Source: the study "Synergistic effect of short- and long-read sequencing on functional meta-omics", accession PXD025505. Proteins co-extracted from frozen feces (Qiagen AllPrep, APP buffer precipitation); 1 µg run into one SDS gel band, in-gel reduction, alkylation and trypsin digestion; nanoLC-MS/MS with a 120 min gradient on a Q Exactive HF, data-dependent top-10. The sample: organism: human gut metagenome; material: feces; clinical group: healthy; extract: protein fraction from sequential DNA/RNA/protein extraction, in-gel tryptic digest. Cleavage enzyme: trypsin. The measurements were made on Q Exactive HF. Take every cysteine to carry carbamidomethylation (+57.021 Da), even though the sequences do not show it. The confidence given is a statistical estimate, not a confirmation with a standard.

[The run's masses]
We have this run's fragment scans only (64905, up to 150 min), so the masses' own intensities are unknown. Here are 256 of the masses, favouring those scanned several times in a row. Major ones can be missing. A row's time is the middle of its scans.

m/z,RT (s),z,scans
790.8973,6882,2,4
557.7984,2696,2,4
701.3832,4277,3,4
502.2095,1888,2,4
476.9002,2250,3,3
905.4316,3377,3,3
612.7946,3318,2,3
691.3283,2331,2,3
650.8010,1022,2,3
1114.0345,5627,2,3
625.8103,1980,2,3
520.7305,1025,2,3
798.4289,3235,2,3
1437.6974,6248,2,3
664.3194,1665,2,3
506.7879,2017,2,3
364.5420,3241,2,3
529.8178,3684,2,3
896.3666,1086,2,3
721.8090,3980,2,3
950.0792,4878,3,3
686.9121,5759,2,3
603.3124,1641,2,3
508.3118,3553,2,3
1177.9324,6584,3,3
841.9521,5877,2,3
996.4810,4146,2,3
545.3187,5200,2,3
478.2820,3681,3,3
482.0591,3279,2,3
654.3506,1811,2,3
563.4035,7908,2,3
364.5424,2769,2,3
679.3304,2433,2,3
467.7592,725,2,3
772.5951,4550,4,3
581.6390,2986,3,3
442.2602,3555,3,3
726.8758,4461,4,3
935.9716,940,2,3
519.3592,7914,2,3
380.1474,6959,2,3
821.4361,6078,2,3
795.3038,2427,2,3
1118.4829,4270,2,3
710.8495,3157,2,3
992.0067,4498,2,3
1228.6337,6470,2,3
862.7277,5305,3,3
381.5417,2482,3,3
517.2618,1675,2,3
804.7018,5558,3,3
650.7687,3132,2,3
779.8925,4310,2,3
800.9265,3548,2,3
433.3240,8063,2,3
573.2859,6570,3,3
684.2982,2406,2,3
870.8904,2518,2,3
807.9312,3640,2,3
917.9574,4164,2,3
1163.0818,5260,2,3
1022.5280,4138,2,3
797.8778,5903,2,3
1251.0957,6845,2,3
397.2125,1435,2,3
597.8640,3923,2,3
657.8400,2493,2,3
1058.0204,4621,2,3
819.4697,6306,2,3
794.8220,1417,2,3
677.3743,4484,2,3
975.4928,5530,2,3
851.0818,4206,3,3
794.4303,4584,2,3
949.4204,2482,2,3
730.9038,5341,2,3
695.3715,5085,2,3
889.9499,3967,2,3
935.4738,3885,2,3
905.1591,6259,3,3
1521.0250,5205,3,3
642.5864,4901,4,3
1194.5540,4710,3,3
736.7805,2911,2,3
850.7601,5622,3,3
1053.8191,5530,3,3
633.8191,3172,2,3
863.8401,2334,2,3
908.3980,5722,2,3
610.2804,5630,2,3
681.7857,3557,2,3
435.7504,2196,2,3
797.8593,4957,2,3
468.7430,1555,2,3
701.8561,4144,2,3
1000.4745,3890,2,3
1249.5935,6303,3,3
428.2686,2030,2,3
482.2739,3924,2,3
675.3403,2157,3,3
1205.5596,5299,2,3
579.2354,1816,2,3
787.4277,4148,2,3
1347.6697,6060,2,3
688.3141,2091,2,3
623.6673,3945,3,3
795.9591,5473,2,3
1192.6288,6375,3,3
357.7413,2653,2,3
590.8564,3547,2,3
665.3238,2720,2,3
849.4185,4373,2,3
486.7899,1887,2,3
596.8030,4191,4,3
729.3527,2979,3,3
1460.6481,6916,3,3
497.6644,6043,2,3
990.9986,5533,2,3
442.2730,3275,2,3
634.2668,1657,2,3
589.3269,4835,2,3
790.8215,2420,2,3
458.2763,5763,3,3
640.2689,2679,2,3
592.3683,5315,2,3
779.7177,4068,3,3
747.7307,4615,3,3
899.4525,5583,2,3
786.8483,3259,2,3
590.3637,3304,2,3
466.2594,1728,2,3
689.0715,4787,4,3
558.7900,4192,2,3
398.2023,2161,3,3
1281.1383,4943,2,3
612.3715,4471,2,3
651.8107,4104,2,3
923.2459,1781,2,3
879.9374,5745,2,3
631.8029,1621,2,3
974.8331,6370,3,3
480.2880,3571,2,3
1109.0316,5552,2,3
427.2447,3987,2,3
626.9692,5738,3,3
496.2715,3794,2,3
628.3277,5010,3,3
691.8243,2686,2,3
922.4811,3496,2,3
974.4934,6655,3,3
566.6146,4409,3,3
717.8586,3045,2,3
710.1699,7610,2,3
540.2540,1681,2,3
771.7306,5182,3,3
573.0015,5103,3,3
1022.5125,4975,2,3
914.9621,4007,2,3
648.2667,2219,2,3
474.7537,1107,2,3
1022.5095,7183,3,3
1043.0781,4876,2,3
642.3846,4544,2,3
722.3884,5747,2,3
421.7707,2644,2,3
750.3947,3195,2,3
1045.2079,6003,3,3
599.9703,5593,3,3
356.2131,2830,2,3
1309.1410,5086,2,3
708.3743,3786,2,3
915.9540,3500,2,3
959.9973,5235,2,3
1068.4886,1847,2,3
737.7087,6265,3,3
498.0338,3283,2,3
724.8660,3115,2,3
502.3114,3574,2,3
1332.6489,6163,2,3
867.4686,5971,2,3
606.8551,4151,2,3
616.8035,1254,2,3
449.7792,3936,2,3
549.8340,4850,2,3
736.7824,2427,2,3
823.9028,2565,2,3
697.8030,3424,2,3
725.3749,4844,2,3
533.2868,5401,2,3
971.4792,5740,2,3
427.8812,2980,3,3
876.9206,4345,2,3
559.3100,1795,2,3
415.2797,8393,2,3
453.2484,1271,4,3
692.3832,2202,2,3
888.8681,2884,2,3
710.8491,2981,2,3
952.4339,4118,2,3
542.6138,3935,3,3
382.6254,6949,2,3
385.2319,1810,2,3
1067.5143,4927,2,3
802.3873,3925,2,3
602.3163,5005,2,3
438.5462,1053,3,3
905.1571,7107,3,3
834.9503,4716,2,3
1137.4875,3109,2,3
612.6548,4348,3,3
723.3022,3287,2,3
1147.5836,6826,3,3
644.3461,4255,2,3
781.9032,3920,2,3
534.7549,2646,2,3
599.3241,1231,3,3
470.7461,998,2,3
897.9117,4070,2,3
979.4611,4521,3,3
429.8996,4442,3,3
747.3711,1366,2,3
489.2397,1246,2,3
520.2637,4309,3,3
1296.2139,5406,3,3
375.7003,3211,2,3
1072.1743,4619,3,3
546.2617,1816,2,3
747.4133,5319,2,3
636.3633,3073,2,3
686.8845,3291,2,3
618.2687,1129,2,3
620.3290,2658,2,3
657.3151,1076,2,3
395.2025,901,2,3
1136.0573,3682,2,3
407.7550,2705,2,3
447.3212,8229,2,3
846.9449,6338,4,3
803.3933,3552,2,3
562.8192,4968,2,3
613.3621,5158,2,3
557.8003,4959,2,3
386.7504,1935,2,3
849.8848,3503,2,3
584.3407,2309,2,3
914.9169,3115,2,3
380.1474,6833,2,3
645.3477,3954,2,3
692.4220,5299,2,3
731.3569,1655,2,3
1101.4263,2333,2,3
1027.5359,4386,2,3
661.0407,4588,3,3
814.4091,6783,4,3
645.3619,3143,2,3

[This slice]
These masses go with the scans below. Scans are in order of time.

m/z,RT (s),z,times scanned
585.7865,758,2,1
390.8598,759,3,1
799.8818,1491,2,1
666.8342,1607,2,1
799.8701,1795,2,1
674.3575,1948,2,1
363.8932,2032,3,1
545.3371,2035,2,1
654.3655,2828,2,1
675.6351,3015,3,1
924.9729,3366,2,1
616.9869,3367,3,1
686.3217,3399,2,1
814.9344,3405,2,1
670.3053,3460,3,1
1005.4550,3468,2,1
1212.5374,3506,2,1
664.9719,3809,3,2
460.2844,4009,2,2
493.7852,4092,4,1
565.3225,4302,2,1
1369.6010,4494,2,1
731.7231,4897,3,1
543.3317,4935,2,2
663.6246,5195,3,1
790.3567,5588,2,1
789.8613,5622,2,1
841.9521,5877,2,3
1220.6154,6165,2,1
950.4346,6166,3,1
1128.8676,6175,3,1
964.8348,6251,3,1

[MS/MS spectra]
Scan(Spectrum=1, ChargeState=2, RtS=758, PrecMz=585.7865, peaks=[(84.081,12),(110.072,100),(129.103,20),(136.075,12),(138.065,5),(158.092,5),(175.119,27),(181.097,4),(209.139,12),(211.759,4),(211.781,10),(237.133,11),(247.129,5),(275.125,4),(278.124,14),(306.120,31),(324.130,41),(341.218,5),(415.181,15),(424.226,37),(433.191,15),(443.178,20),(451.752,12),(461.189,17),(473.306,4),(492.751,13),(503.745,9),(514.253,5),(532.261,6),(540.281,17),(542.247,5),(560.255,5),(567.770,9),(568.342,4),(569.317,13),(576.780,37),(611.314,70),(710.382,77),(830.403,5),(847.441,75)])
Call: EGHHVAYTTR (prob. 99%)
Assignments:
- 175.119: y1
- 540.281: y4
- 611.314: y5
- 710.382: y6
- 847.441: y7
- 424.226: y7²⁺
- 492.751: y8²⁺
- 324.130: b3
- 461.189: b4
- 560.255: b5
- 158.092: y1-NH3
- 306.120: b3-H2O
- 443.178: b4-H2O
- 542.247: b5-H2O
- 433.191: a4
- 532.261: a5
- 576.780: prec-H2O²⁺
- 209.139: internal HV-CO
- 237.133: internal HV
- 247.129: internal HH-CO
- 275.125: internal HH
- 110.072: immonium H
- 136.075: immonium Y

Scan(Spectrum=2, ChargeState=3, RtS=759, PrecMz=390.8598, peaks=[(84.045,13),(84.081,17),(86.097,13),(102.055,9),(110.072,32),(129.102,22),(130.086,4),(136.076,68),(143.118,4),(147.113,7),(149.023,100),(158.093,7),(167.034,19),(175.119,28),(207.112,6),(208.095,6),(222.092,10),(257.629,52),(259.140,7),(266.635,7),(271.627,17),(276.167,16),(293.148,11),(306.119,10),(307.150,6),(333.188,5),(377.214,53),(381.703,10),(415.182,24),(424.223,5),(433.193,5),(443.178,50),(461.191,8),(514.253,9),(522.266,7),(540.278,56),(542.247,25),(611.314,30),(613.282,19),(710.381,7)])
The same neutral mass as scan 1, at another charge and at about the same time. The peaks in common include scan 1's b4, y1, y4, y5, y6 and y7²⁺.
Call: EGHHVAYTTR (prob. 99%)
Assignments:
- 175.119: y1
- 276.167: y2
- 377.214: y3
- 540.278: y4
- 611.314: y5
- 710.381: y6
- 424.223: y7²⁺
- 461.191: b4
- 158.093: y1-NH3
- 259.140: y2-NH3
- 522.266: y4-H2O
- 306.119: b3-H2O
- 443.178: b4-H2O
- 222.092: b4-H2O²⁺
- 542.247: b5-H2O
- 271.627: b5-H2O²⁺
- 613.282: b6-H2O
- 102.055: a1
- 433.193: a4
- 84.045: immonium E-H2O
- 110.072: immonium H
- 136.076: immonium Y

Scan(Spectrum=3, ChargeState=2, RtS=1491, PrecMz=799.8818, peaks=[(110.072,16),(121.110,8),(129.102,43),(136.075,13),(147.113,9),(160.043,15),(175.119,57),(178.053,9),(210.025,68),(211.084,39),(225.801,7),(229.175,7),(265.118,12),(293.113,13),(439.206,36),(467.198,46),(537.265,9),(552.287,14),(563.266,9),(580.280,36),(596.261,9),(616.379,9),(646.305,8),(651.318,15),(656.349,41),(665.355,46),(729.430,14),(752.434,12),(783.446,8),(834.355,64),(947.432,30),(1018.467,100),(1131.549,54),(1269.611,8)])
Call: GTNGHIAIGCNNVDR via the M+1 peak (prob. 90%)
Assignments:
- 175.119: y1
- 834.355: y7
- 947.432: y8
- 1018.467: y9
- 1131.549: y10
- 467.198: b5
- 580.280: b6
- 651.318: b7
- 596.261: b12-H2O²⁺
- 439.206: a5
- 552.287: a6
- 110.072: immonium H

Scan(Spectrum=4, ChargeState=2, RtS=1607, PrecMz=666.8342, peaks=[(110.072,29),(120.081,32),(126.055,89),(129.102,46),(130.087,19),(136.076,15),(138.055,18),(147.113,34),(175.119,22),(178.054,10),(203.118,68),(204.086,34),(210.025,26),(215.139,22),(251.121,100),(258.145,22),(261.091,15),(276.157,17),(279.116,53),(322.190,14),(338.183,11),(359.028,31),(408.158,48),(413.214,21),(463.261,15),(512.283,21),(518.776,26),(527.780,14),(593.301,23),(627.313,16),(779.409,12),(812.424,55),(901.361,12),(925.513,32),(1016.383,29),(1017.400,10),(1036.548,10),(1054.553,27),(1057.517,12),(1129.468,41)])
Call: FMEIGKDVHEK (prob. 99%)
Assignments:
- 147.113: y1
- 276.157: y2
- 413.214: y3
- 512.283: y4
- 627.313: y5
- 812.424: y7
- 925.513: y8
- 463.261: y8²⁺
- 1054.553: y9
- 527.780: y9²⁺
- 593.301: y10²⁺
- 279.116: b2
- 408.158: b3
- 1057.517: b9
- 129.102: y1-H2O
- 130.087: y1-NH3
- 258.145: y2-H2O
- 1036.548: y9-H2O
- 518.776: y9-H2O²⁺
- 251.121: a2
- 261.091: internal ME
- 110.072: immonium H
- 120.081: immonium F

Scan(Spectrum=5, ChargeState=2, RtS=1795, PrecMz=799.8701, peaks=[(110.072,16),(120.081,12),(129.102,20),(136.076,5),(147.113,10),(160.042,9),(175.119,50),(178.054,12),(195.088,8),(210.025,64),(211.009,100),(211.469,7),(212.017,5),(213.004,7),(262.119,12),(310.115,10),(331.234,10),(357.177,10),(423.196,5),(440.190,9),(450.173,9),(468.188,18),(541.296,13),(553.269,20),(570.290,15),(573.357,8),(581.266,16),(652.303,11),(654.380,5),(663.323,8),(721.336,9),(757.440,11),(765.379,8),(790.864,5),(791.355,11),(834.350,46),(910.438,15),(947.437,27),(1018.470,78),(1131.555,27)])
Call: GTN[Deamidated]GHIAIGCNNVDR (prob. 85%)
Assignments:
- 175.119: y1
- 834.350: y7
- 947.437: y8
- 1018.470: y9
- 1131.555: y10
- 663.323: y12²⁺
- 581.266: b6
- 652.303: b7
- 450.173: b5-H2O
- 553.269: a6
- 790.864: prec-H2O²⁺
- 791.355: prec-NH3²⁺
- 195.088: internal GH
- 310.115: internal N[Deamidated]GH
- 423.196: internal N[Deamidated]GHI
- 110.072: immonium H

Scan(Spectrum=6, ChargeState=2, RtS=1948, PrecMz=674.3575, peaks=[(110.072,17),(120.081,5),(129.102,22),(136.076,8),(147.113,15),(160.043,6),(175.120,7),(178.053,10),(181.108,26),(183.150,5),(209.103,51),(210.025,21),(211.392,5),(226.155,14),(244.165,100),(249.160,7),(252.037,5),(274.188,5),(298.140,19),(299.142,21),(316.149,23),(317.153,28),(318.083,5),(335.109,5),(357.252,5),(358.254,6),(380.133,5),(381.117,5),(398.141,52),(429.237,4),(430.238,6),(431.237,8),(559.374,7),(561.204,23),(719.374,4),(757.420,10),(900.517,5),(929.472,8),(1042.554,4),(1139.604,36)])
Call: HAPLGDASPVEVR (prob. 99%)
Assignments:
- 175.120: y1
- 274.188: y2
- 757.420: y7
- 929.472: y9
- 1042.554: y10
- 1139.604: y11
- 209.103: b2
- 181.108: a2
- 110.072: immonium H

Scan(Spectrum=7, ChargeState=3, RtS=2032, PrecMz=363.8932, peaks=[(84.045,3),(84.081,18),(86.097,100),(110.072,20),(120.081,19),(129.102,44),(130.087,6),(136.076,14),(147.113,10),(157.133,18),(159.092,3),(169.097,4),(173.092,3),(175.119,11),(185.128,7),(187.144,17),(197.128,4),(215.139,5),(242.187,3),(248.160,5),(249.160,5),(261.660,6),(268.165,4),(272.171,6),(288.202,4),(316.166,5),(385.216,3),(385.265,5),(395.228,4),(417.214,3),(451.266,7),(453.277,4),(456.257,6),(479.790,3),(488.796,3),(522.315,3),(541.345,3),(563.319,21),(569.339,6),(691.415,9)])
Call: LATLKPAFTK (prob. 99%)
Assignments:
- 147.113: y1
- 248.160: y2
- 395.228: y3
- 563.319: y5
- 691.415: y6
- 453.277: y8²⁺
- 488.796: y9²⁺
- 185.128: b2
- 129.102: y1-H2O
- 130.087: y1-NH3
- 479.790: y9-H2O²⁺
- 268.165: b3-H2O
- 157.133: a2
- 169.097: internal PA
- 173.092: internal AT
- 187.144: internal TL-CO
- 197.128: internal TL-H2O
- 215.139: internal TL
- 242.187: internal LK
- 316.166: internal PAF
- 417.214: internal PAFT
- 84.081: immonium K-NH3
- 86.097: immonium L/I
- 120.081: immonium F

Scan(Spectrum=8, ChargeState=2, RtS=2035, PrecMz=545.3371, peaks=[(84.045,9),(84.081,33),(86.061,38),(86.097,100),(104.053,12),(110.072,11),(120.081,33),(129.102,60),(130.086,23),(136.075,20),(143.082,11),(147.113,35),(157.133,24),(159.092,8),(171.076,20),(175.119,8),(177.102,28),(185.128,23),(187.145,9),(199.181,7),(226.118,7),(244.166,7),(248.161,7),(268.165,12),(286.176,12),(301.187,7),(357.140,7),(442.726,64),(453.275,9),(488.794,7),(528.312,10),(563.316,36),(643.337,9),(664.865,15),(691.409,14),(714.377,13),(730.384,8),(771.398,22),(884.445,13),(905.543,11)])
The same neutral mass as scan 7, in a different charge state and at about the same time. Recurring here: that scan's b2, y1, y2, y5, y6, y8²⁺ and y9²⁺.
Call: LATLKPAFTK (prob. 99%)
Assignments:
- 147.113: y1
- 248.161: y2
- 563.316: y5
- 691.409: y6
- 905.543: y8
- 453.275: y8²⁺
- 488.794: y9²⁺
- 185.128: b2
- 286.176: b3
- 129.102: y1-H2O
- 130.086: y1-NH3
- 268.165: b3-H2O
- 157.133: a2
- 84.081: immonium K-NH3
- 86.097: immonium L/I
- 120.081: immonium F

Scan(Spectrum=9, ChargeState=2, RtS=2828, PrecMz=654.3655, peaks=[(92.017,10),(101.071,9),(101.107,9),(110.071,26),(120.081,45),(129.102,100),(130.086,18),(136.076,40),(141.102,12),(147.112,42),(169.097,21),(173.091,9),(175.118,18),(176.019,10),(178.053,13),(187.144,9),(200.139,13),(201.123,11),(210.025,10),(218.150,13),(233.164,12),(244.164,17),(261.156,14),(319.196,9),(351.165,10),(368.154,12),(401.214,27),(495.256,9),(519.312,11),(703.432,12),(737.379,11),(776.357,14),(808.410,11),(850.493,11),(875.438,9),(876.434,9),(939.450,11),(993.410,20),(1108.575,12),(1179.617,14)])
Call: KAEEFALSLTAK (prob. 99%)
Assignments:
- 147.112: y1
- 218.150: y2
- 319.196: y3
- 519.312: y5
- 703.432: y7
- 850.493: y8
- 1108.575: y10
- 1179.617: y11
- 200.139: b2
- 876.434: b8
- 129.102: y1-H2O
- 130.086: y1-NH3
- 201.123: y2-NH3
- 101.107: a1
- 120.081: immonium F

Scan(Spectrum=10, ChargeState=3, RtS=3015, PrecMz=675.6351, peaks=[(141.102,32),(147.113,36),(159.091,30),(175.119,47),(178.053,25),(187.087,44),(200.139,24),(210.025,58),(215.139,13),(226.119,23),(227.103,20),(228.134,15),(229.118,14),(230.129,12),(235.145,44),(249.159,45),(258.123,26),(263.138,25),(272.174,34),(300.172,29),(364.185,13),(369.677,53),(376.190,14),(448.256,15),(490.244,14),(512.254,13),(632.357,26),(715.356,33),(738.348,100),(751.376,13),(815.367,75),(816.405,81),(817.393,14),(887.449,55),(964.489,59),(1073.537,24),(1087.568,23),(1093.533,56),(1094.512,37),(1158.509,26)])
Call: M[Oxidation]GIRPEDIDDEPEFM[Oxidation]AK (prob. 90%)
Assignments:
- 147.113: y1
- 512.254: y4
- 738.348: y6
- 369.677: y6²⁺
- 815.367: b7
- 1158.509: b10
- 200.139: y2-H2O
- 448.256: y4-CH4SO
- 229.118: b4-NH3²⁺
- 751.376: b7-CH4SO
- 1094.512: b10-CH4SO

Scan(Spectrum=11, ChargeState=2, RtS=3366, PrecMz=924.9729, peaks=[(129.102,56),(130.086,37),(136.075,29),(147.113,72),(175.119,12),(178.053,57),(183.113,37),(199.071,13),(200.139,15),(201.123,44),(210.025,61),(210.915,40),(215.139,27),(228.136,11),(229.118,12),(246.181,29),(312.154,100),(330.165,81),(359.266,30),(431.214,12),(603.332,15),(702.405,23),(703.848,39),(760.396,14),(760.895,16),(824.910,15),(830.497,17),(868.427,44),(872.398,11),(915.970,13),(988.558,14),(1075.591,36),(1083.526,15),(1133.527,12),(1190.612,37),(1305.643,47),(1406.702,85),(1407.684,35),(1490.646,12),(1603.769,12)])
Call: LSELTDDSSAKVEDLVK (prob. 99%)
Assignments:
- 147.113: y1
- 246.181: y2
- 359.266: y3
- 603.332: y5
- 702.405: y6
- 830.497: y7
- 988.558: y9
- 1075.591: y10
- 1190.612: y11
- 1305.643: y12
- 1406.702: y13
- 703.848: y13²⁺
- 760.396: y14²⁺
- 824.910: y15²⁺
- 868.427: y16²⁺
- 201.123: b2
- 330.165: b3
- 1603.769: b15
- 129.102: y1-H2O
- 130.086: y1-NH3
- 183.113: b2-H2O
- 312.154: b3-H2O
- 915.970: prec-H2O²⁺
- 200.139: internal AK
- 215.139: internal LT
- 229.118: internal VE
- 431.214: internal SELT
- 760.895: y14²⁺ 13C

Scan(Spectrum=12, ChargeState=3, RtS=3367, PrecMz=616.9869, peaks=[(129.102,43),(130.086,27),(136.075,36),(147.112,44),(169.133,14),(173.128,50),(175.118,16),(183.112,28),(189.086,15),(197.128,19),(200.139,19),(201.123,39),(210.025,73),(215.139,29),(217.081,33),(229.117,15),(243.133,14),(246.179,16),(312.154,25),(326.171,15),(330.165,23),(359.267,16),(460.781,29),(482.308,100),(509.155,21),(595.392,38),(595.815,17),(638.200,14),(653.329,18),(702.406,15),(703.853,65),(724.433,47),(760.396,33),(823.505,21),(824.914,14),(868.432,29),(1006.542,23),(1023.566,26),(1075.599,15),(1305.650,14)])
The same neutral mass as scan 11, at another charge and at about the same time. Shared peaks include that scan's y3, y6, y10, y12, y13²⁺, y14²⁺, y15²⁺ and y16²⁺.
Call: LSELTDDSSAKVEDLVK (prob. 99%)
Assignments:
- 147.112: y1
- 246.179: y2
- 359.267: y3
- 702.406: y6
- 1075.599: y10
- 595.815: y11²⁺
- 1305.650: y12
- 653.329: y12²⁺
- 703.853: y13²⁺
- 760.396: y14²⁺
- 824.914: y15²⁺
- 868.432: y16²⁺
- 201.123: b2
- 330.165: b3
- 129.102: y1-H2O
- 130.086: y1-NH3
- 183.112: b2-H2O
- 312.154: b3-H2O
- 173.128: a2
- 189.086: internal SE-CO
- 197.128: internal LT-H2O
- 200.139: internal AK
- 215.139: internal LT
- 217.081: internal SE
- 229.117: internal VE
- 243.133: internal EL

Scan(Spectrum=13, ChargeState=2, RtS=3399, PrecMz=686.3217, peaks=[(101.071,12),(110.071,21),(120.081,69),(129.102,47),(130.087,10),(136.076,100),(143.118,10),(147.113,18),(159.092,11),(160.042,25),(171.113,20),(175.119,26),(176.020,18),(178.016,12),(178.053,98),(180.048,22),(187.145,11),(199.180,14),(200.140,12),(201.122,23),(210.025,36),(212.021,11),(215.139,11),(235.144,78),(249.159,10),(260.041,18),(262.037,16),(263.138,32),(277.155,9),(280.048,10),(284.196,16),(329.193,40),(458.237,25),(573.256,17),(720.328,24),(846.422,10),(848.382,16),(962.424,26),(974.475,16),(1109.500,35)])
Call: YVFNQFDEPGR (prob. 99%)
Assignments:
- 175.119: y1
- 329.193: y3
- 458.237: y4
- 573.256: y5
- 720.328: y6
- 848.382: y7
- 962.424: y8
- 1109.500: y9
- 263.138: b2
- 235.144: a2
- 101.071: immonium Q
- 120.081: immonium F
- 136.076: immonium Y

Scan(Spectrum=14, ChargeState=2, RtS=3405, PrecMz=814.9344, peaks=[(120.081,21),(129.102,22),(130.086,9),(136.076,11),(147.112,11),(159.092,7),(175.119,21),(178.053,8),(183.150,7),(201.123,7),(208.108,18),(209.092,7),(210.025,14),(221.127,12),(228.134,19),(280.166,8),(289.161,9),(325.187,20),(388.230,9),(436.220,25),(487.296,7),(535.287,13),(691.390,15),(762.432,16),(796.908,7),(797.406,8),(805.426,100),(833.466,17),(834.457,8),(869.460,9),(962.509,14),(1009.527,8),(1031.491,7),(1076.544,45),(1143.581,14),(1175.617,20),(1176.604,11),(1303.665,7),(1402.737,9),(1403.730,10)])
Call: QPVQVNEAAGFVVNR via the M+1 peak (prob. 99%)
Assignments:
- 175.119: y1
- 289.161: y2
- 388.230: y3
- 487.296: y4
- 691.390: y6
- 762.432: y7
- 833.466: y8
- 962.509: y9
- 1076.544: y10
- 1175.617: y11
- 1303.665: y12
- 1402.737: y13
- 325.187: b3
- 208.108: b2-H2O
- 209.092: b2-NH3
- 436.220: b4-NH3
- 535.287: b5-NH3
- 805.426: prec-H2O²⁺
- 228.134: internal VQ
- 120.081: immonium F
- 1403.730: y13 13C

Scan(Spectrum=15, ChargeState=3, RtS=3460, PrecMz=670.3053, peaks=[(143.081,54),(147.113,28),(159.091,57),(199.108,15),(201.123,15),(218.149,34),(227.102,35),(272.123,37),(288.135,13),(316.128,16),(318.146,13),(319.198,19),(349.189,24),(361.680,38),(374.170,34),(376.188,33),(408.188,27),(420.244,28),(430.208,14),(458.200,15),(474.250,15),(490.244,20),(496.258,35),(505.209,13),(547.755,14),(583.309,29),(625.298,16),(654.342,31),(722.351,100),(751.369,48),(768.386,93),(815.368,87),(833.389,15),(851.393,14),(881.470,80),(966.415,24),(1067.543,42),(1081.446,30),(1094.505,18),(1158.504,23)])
Relative to scan 10, this peptide measures about 15.99 Da lighter. Shared peaks include scan 10's b7, b10 and y1. Moved by the same mass, divided by the ion's charge: scan 10's y4 to 496.258, y6 to 722.351, y6²⁺ to 361.680.
Call: M[Oxidation]GIRPEDIDDEPEFMAK (prob. 99%)
Assignments:
- 147.113: y1
- 218.149: y2
- 349.189: y3
- 496.258: y4
- 625.298: y5
- 722.351: y6
- 361.680: y6²⁺
- 851.393: y7
- 966.415: y8
- 1081.446: y9
- 318.146: b3
- 474.250: b4
- 815.368: b7
- 408.188: b7²⁺
- 1158.504: b10
- 201.123: y2-NH3
- 833.389: y7-H2O
- 751.369: b7-CH4SO
- 1094.505: b10-CH4SO
- 199.108: internal PE-CO
- 227.102: internal PE
- 374.170: internal PEF
- 505.209: internal PEFM
Probable co-eluting peptide: AAEWLNAYTTAK, charge 2, m/z 669.84; its peaks: b2 143.081, b3 272.123, y3 319.198, y4 420.244, b4 458.200, y5 583.309, y6 654.342, y7 768.386, y8 881.470, y9 1067.543

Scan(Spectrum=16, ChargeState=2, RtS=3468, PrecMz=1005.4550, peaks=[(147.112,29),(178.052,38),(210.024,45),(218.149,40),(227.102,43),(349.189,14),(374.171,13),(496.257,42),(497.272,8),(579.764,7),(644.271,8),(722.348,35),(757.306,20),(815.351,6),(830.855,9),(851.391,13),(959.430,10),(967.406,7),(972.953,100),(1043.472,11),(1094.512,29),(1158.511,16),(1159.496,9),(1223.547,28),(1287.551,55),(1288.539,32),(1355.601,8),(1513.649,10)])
Call: M[Oxidation]GIRPEDIDDEPEFMAK via the M+1 peak (prob. 90%)
Assignments:
- 147.112: y1
- 218.149: y2
- 349.189: y3
- 496.257: y4
- 722.348: y6
- 851.391: y7
- 1043.472: b9
- 1158.511: b10
- 579.764: b10²⁺
- 1287.551: b11
- 644.271: b11²⁺
- 1513.649: b13
- 830.855: b14²⁺
- 1094.512: b10-CH4SO
- 1223.547: b11-CH4SO
- 972.953: prec-CH4SO²⁺
- 227.102: internal PE
- 374.171: internal PEF

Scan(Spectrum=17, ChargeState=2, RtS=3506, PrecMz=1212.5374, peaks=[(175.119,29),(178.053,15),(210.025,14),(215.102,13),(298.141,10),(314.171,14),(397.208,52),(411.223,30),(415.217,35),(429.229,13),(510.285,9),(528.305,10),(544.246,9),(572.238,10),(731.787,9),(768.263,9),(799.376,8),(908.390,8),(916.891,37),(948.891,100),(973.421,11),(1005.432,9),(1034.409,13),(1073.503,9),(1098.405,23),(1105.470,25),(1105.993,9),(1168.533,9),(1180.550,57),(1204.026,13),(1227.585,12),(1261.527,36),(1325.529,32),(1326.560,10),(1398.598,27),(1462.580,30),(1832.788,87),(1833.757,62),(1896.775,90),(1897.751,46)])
Call: VDVTLPSSYHGAVCGLCGNM[Oxidation]DR (prob. 90%)
Assignments:
- 175.119: y1
- 768.263: y6
- 1098.405: y9
- 1325.529: y12
- 1462.580: y13
- 1896.775: y17
- 948.891: y17²⁺
- 1005.432: y18²⁺
- 215.102: b2
- 314.171: b3
- 415.217: b4
- 528.305: b5
- 1227.585: b12
- 544.246: y5-CH4SO
- 1034.409: y9-CH4SO
- 1398.598: y13-CH4SO
- 916.891: y17-CH4SO²⁺
- 397.208: b4-H2O
- 510.285: b5-H2O
- 1204.026: prec-NH3²⁺

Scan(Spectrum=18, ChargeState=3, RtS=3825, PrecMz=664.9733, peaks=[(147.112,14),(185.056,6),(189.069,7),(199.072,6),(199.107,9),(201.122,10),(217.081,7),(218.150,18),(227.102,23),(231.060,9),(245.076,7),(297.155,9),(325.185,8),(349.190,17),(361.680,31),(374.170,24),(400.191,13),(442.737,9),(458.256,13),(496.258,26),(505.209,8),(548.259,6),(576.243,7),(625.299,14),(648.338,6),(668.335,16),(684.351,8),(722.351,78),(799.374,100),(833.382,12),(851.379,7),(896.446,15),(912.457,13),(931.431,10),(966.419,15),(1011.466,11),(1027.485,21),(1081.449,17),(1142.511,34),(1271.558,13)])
Compared with scan 15, the neutral mass is about 16.00 Da lighter. The peaks in common include scan 15's y2, y3, y4, y5, y6, y6²⁺, y8 and y9. Moved by the same mass, divided by the ion's charge: that scan's b4 to 458.256, b7 to 799.374, b7²⁺ to 400.191, b10 to 1142.511.
Call: MGIRPEDIDDEPEFMAK (prob. 99%)
Assignments:
- 147.112: y1
- 218.150: y2
- 349.190: y3
- 496.258: y4
- 625.299: y5
- 722.351: y6
- 361.680: y6²⁺
- 966.419: y8
- 1081.449: y9
- 931.431: y16²⁺
- 189.069: b2
- 458.256: b4
- 684.351: b6
- 799.374: b7
- 400.191: b7²⁺
- 912.457: b8
- 1027.485: b9
- 1142.511: b10
- 1271.558: b11
- 201.122: y2-NH3
- 833.382: y7-H2O
- 199.107: internal PE-CO
- 217.081: internal ED-CO
- 227.102: internal PE
- 231.060: internal DD
- 245.076: internal ED
- 374.170: internal PEF
- 505.209: internal PEFM
- 576.243: internal PEFMA

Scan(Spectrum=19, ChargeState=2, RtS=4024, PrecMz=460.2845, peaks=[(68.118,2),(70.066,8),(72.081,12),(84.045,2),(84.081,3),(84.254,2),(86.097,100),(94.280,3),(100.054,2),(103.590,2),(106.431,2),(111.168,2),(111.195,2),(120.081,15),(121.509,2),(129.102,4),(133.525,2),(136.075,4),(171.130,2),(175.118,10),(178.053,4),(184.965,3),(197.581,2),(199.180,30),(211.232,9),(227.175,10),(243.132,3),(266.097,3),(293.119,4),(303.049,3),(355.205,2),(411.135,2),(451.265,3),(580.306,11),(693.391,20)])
Call: LLIEYLR (prob. 90%)
Assignments:
- 175.118: y1
- 451.265: y3
- 580.306: y4
- 693.391: y5
- 227.175: b2
- 199.180: a2
- 243.132: internal IE
- 84.045: immonium E-H2O
- 86.097: immonium L/I
- 136.075: immonium Y

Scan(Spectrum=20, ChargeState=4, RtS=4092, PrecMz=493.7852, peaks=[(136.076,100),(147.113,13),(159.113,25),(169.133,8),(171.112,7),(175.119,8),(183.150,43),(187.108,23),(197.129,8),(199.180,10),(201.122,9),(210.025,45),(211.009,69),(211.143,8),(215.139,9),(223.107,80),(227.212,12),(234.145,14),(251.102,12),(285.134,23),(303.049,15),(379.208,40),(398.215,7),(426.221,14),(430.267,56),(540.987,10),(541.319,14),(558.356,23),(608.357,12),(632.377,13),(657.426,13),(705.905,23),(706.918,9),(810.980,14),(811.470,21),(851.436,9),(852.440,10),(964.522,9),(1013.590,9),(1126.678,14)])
Call: not identified

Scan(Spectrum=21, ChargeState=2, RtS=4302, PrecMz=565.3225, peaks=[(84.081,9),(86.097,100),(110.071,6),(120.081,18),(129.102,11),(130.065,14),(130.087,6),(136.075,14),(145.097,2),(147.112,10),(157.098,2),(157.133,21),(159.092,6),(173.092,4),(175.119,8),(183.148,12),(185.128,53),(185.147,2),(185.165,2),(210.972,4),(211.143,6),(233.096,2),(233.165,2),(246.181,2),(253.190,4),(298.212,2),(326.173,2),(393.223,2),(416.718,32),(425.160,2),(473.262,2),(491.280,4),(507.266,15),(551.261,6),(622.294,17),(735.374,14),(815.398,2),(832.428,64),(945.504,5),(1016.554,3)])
Call: IALPLDNAFR (prob. 99%)
Assignments:
- 175.119: y1
- 393.223: y3
- 507.266: y4
- 622.294: y5
- 735.374: y6
- 832.428: y7
- 416.718: y7²⁺
- 945.504: y8
- 473.262: y8²⁺
- 1016.554: y9
- 185.128: b2
- 298.212: b3
- 815.398: y7-NH3
- 157.133: a2
- 183.148: internal LP-CO
- 211.143: internal LP
- 326.173: internal PLD
- 86.097: immonium L/I
- 120.081: immonium F

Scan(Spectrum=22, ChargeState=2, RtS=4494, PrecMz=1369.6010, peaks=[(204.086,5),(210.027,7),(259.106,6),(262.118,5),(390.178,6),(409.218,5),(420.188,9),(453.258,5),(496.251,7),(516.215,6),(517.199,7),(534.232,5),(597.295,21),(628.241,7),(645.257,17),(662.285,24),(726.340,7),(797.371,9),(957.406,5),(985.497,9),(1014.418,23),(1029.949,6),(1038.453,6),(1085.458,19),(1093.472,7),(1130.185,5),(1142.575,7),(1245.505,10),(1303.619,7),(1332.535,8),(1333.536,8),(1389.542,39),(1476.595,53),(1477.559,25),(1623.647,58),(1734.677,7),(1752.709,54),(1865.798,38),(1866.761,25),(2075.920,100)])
Call: no reliable match

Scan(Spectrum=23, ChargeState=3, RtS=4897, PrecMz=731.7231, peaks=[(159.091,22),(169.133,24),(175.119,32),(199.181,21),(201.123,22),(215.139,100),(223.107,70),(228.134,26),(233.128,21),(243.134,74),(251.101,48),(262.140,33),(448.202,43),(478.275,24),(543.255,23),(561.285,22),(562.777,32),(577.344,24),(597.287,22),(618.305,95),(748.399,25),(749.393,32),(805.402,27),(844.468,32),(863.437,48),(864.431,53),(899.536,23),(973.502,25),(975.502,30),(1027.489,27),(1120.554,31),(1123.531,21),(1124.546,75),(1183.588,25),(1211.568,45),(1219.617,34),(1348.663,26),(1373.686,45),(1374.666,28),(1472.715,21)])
Call: IEAGVIHVGDEVEILGLGEDK via the M+1 peak (prob. 99%)
Assignments:
- 262.140: y2
- 448.202: y4
- 561.285: y5
- 618.305: y6
- 844.468: y8
- 973.502: y9
- 1373.686: y13
- 1472.715: y14
- 805.402: y15²⁺
- 975.502: y19²⁺
- 243.134: b2
- 1120.554: b11
- 1219.617: b12
- 1348.663: b13
- 215.139: a2
- 228.134: internal AGV

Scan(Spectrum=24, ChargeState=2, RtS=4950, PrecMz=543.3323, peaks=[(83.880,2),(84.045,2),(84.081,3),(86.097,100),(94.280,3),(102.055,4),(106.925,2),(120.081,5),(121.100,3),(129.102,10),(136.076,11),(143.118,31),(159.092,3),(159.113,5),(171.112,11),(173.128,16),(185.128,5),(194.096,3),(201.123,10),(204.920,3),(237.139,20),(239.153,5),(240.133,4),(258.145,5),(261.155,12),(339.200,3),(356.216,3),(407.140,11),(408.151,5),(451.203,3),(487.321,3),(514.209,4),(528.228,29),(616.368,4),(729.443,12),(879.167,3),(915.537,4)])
Call: unknown

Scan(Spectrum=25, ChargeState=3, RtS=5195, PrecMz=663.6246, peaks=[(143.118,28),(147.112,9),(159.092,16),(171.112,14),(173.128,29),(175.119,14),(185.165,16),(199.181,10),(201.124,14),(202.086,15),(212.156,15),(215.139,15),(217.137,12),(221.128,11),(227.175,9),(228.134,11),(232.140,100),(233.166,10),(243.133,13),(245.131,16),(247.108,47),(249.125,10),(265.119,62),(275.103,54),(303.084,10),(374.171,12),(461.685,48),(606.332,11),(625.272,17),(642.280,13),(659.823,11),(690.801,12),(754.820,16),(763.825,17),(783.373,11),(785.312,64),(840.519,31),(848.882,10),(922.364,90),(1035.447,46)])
Call: EYGIENTFIHCFMDGR (prob. 99%)
Assignments:
- 175.119: y1
- 232.140: y2
- 625.272: y5
- 785.312: y6
- 922.364: y7
- 461.685: y7²⁺
- 1035.447: y8
- 642.280: y10²⁺
- 763.825: y12²⁺
- 848.882: y14²⁺
- 690.801: y11-NH3²⁺
- 754.820: y12-H2O²⁺
- 275.103: b2-H2O
- 265.119: a2
- 143.118: internal GI-CO
- 171.112: internal GI
- 215.139: internal IE-CO
- 221.128: internal TF-CO
- 243.133: internal IE
- 249.125: internal TF

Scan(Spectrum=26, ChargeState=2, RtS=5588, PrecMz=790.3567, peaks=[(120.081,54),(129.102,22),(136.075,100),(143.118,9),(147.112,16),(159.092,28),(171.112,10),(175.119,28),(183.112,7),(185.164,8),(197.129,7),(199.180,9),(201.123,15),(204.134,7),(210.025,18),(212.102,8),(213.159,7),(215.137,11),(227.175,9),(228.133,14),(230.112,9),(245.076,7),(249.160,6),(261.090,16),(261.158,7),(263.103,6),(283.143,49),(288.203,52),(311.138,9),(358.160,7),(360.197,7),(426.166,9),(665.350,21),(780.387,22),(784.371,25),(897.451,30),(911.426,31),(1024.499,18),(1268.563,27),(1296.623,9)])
Call: YFDELMDVYDLR via the M+1 peak (prob. 99%)
Assignments:
- 175.119: y1
- 288.203: y2
- 665.350: y5
- 780.387: y6
- 911.426: y7
- 1024.499: y8
- 1268.563: y10
- 311.138: b2
- 426.166: b3
- 283.143: a2
- 245.076: internal DE
- 263.103: internal FD
- 358.160: internal DEL
- 120.081: immonium F
- 136.075: immonium Y

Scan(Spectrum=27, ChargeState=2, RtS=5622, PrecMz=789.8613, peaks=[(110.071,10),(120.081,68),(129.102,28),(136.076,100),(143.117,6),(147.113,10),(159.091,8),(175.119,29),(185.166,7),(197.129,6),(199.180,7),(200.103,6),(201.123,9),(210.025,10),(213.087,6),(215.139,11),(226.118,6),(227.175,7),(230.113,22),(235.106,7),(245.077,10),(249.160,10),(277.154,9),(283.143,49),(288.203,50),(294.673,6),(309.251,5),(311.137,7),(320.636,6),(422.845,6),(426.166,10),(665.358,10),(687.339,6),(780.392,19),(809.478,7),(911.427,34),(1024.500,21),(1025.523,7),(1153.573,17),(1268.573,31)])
Call: YFDELMDVYDLR (prob. 99%)
Assignments:
- 175.119: y1
- 288.203: y2
- 665.358: y5
- 780.392: y6
- 911.427: y7
- 1024.500: y8
- 1153.573: y9
- 1268.573: y10
- 311.137: b2
- 426.166: b3
- 283.143: a2
- 245.077: internal DE
- 120.081: immonium F
- 136.076: immonium Y

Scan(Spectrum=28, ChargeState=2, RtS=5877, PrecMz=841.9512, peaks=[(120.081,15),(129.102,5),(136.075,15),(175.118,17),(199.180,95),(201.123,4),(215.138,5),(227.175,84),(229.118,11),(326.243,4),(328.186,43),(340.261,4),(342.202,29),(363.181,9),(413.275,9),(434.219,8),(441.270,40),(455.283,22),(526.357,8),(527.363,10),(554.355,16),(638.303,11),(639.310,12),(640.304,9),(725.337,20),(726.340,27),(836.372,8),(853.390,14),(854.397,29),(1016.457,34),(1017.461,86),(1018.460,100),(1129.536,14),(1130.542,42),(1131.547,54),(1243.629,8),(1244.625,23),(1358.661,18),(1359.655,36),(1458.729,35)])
Call: LIVDLIYQSGFAGMR (prob. 99%)
Assignments:
- 175.118: y1
- 363.181: y3
- 434.219: y4
- 638.303: y6
- 725.337: y7
- 853.390: y8
- 1016.457: y9
- 1129.536: y10
- 227.175: b2
- 326.243: b3
- 441.270: b4
- 554.355: b5
- 836.372: y8-NH3
- 199.180: a2
- 413.275: a4
- 526.357: a5
- 328.186: internal IVD
- 342.202: internal DLI
- 120.081: immonium F
- 136.075: immonium Y

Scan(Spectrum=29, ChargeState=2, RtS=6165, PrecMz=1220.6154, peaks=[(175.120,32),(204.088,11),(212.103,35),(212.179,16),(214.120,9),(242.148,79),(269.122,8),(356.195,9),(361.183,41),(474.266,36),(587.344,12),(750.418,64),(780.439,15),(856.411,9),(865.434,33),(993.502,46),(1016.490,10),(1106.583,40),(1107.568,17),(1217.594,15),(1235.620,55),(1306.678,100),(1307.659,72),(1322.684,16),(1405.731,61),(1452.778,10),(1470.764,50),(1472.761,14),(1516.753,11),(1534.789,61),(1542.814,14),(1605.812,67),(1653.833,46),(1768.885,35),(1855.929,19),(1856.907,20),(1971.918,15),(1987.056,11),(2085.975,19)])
Call: IQLNDSYAEVAEIQDYIIGER via the M+1 peak (prob. 85%) or IQLN[Deamidated]DSYAEVAEIQDYIIGER (prob. 10%)
Assignments, taking the likeliest candidate:
- 175.120: y1
- 361.183: y3
- 474.266: y4
- 587.344: y5
- 750.418: y6
- 865.434: y7
- 993.502: y8
- 1106.583: y9
- 1235.620: y10
- 1306.678: y11
- 1405.731: y12
- 1534.789: y13
- 1605.812: y14
- 1768.885: y15
- 1855.929: y16
- 242.148: b2
- 1217.594: y10-H2O
- 1516.753: y13-H2O
- 356.195: internal QLN

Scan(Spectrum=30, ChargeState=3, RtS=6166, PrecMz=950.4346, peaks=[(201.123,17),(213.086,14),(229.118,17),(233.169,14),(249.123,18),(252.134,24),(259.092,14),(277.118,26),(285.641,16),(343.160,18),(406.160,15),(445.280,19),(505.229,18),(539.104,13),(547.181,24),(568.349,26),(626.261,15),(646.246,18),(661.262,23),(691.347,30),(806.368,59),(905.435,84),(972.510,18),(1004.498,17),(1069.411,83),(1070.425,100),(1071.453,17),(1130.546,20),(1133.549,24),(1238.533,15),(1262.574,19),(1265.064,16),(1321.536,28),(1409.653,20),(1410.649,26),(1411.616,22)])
Call: IDWACHGNDPATVFEEVVDMDNAIK via the M+3 peak (prob. 90%)
Assignments:
- 445.280: y4
- 691.347: y6
- 806.368: y7
- 905.435: y8
- 1004.498: y9
- 1133.549: y10
- 1262.574: y11
- 1409.653: y12
- 229.118: b2
- 1069.411: b9
- 1321.536: b12-NH3
- 661.262: b12-NH3²⁺
- 201.123: a2
- 213.086: internal DP
- 249.123: internal FE-CO
- 259.092: internal EE
- 277.118: internal FE
- 406.160: internal FEE
- 505.229: internal VFEE
- 1410.649: y12 13C

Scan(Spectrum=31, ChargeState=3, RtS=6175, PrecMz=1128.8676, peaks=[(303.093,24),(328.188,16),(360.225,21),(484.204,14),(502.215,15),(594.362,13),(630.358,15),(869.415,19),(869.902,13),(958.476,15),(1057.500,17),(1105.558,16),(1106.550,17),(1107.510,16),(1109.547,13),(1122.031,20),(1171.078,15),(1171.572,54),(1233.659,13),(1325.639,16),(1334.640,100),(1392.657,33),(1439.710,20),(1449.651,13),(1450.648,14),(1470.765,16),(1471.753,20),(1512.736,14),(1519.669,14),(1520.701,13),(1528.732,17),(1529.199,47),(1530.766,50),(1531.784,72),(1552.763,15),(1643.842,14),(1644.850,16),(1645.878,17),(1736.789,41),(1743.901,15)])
Call: DVLGTDDPTEVQTYLSDWDKFNDVAAQAAAK via the M+1 peak (prob. 55%) or DVLGTDDPTEVQ[Deamidated]TYLSDWDKFNDVAAQAAAK (prob. 35%)
Assignments, taking the likeliest candidate:
- 360.225: y4
- 630.358: y7
- 958.476: y10
- 1105.558: y11
- 1233.659: y12
- 1736.789: y16
- 1057.500: y19²⁺
- 1171.078: y21²⁺
- 1334.640: y24²⁺
- 1449.651: y26²⁺
- 1528.732: y28²⁺
- 328.188: b3
- 1325.639: y24-H2O²⁺
- 1171.572: y21²⁺ 13C

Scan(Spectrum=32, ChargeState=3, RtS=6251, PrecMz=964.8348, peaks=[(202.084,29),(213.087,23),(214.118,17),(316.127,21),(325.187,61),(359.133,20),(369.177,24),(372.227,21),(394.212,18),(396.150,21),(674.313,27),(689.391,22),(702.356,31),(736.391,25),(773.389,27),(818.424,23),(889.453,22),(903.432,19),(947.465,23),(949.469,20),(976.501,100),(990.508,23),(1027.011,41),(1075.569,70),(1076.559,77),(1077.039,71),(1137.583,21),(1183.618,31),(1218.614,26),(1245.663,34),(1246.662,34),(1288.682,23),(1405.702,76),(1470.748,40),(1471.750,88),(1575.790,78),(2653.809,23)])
Call: SNNPINVVSATFAGLCGLVSAESVAEKR via the M+2 peak (prob. 75%) or SNNPIN[Deamidated]VVSATFAGLCGLVSAESVAEKR via the M+1 peak (prob. 15%)
Assignments, taking the likeliest candidate:
- 689.391: y6
- 818.424: y7
- 976.501: y9
- 1075.569: y10
- 1245.663: y12
- 1405.702: y13
- 1575.790: y15
- 1027.011: y20²⁺
- 1076.559: y21²⁺
- 202.084: b2
- 316.127: b3
- 396.150: b4-NH3
- 214.118: internal NV
- 325.187: internal NPI
- 1246.662: y12 13C

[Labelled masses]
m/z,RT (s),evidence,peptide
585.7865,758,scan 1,EGHHVAYTTR
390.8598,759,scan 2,EGHHVAYTTR
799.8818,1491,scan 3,GTNGHIAIGCNNVDR via the M+1 peak
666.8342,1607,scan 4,FMEIGKDVHEK
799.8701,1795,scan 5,GTN[Deamidated]GHIAIGCNNVDR
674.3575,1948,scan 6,HAPLGDASPVEVR
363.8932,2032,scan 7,LATLKPAFTK
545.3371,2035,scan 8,LATLKPAFTK
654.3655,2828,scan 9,KAEEFALSLTAK
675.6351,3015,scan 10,M[Oxidation]GIRPEDIDDEPEFM[Oxidation]AK
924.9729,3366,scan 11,LSELTDDSSAKVEDLVK
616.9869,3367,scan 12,LSELTDDSSAKVEDLVK
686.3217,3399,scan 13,YVFNQFDEPGR
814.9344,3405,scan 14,QPVQVNEAAGFVVNR via the M+1 peak
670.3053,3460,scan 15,M[Oxidation]GIRPEDIDDEPEFMAK
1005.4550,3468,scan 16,M[Oxidation]GIRPEDIDDEPEFMAK via the M+1 peak
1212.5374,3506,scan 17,VDVTLPSSYHGAVCGLCGNM[Oxidation]DR
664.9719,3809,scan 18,MGIRPEDIDDEPEFMAK
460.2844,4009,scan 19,LLIEYLR
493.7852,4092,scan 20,not assigned
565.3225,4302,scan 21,IALPLDNAFR
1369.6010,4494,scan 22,not assigned
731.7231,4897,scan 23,IEAGVIHVGDEVEILGLGEDK via the M+1 peak
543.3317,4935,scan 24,not assigned
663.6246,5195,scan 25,EYGIENTFIHCFMDGR
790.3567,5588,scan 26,YFDELMDVYDLR via the M+1 peak
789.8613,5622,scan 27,YFDELMDVYDLR
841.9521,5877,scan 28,LIVDLIYQSGFAGMR
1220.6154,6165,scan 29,IQLNDSYAEVAEIQDYIIGER via the M+1 peak
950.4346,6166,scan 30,IDWACHGNDPATVFEEVVDMDNAIK via the M+3 peak
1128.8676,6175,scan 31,DVLGTDDPTEVQTYLSDWDKFNDVAAQAAAK via the M+1 peak (uncertain)
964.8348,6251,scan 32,SNNPINVVSATFAGLCGLVSAESVAEKR via the M+2 peak (uncertain)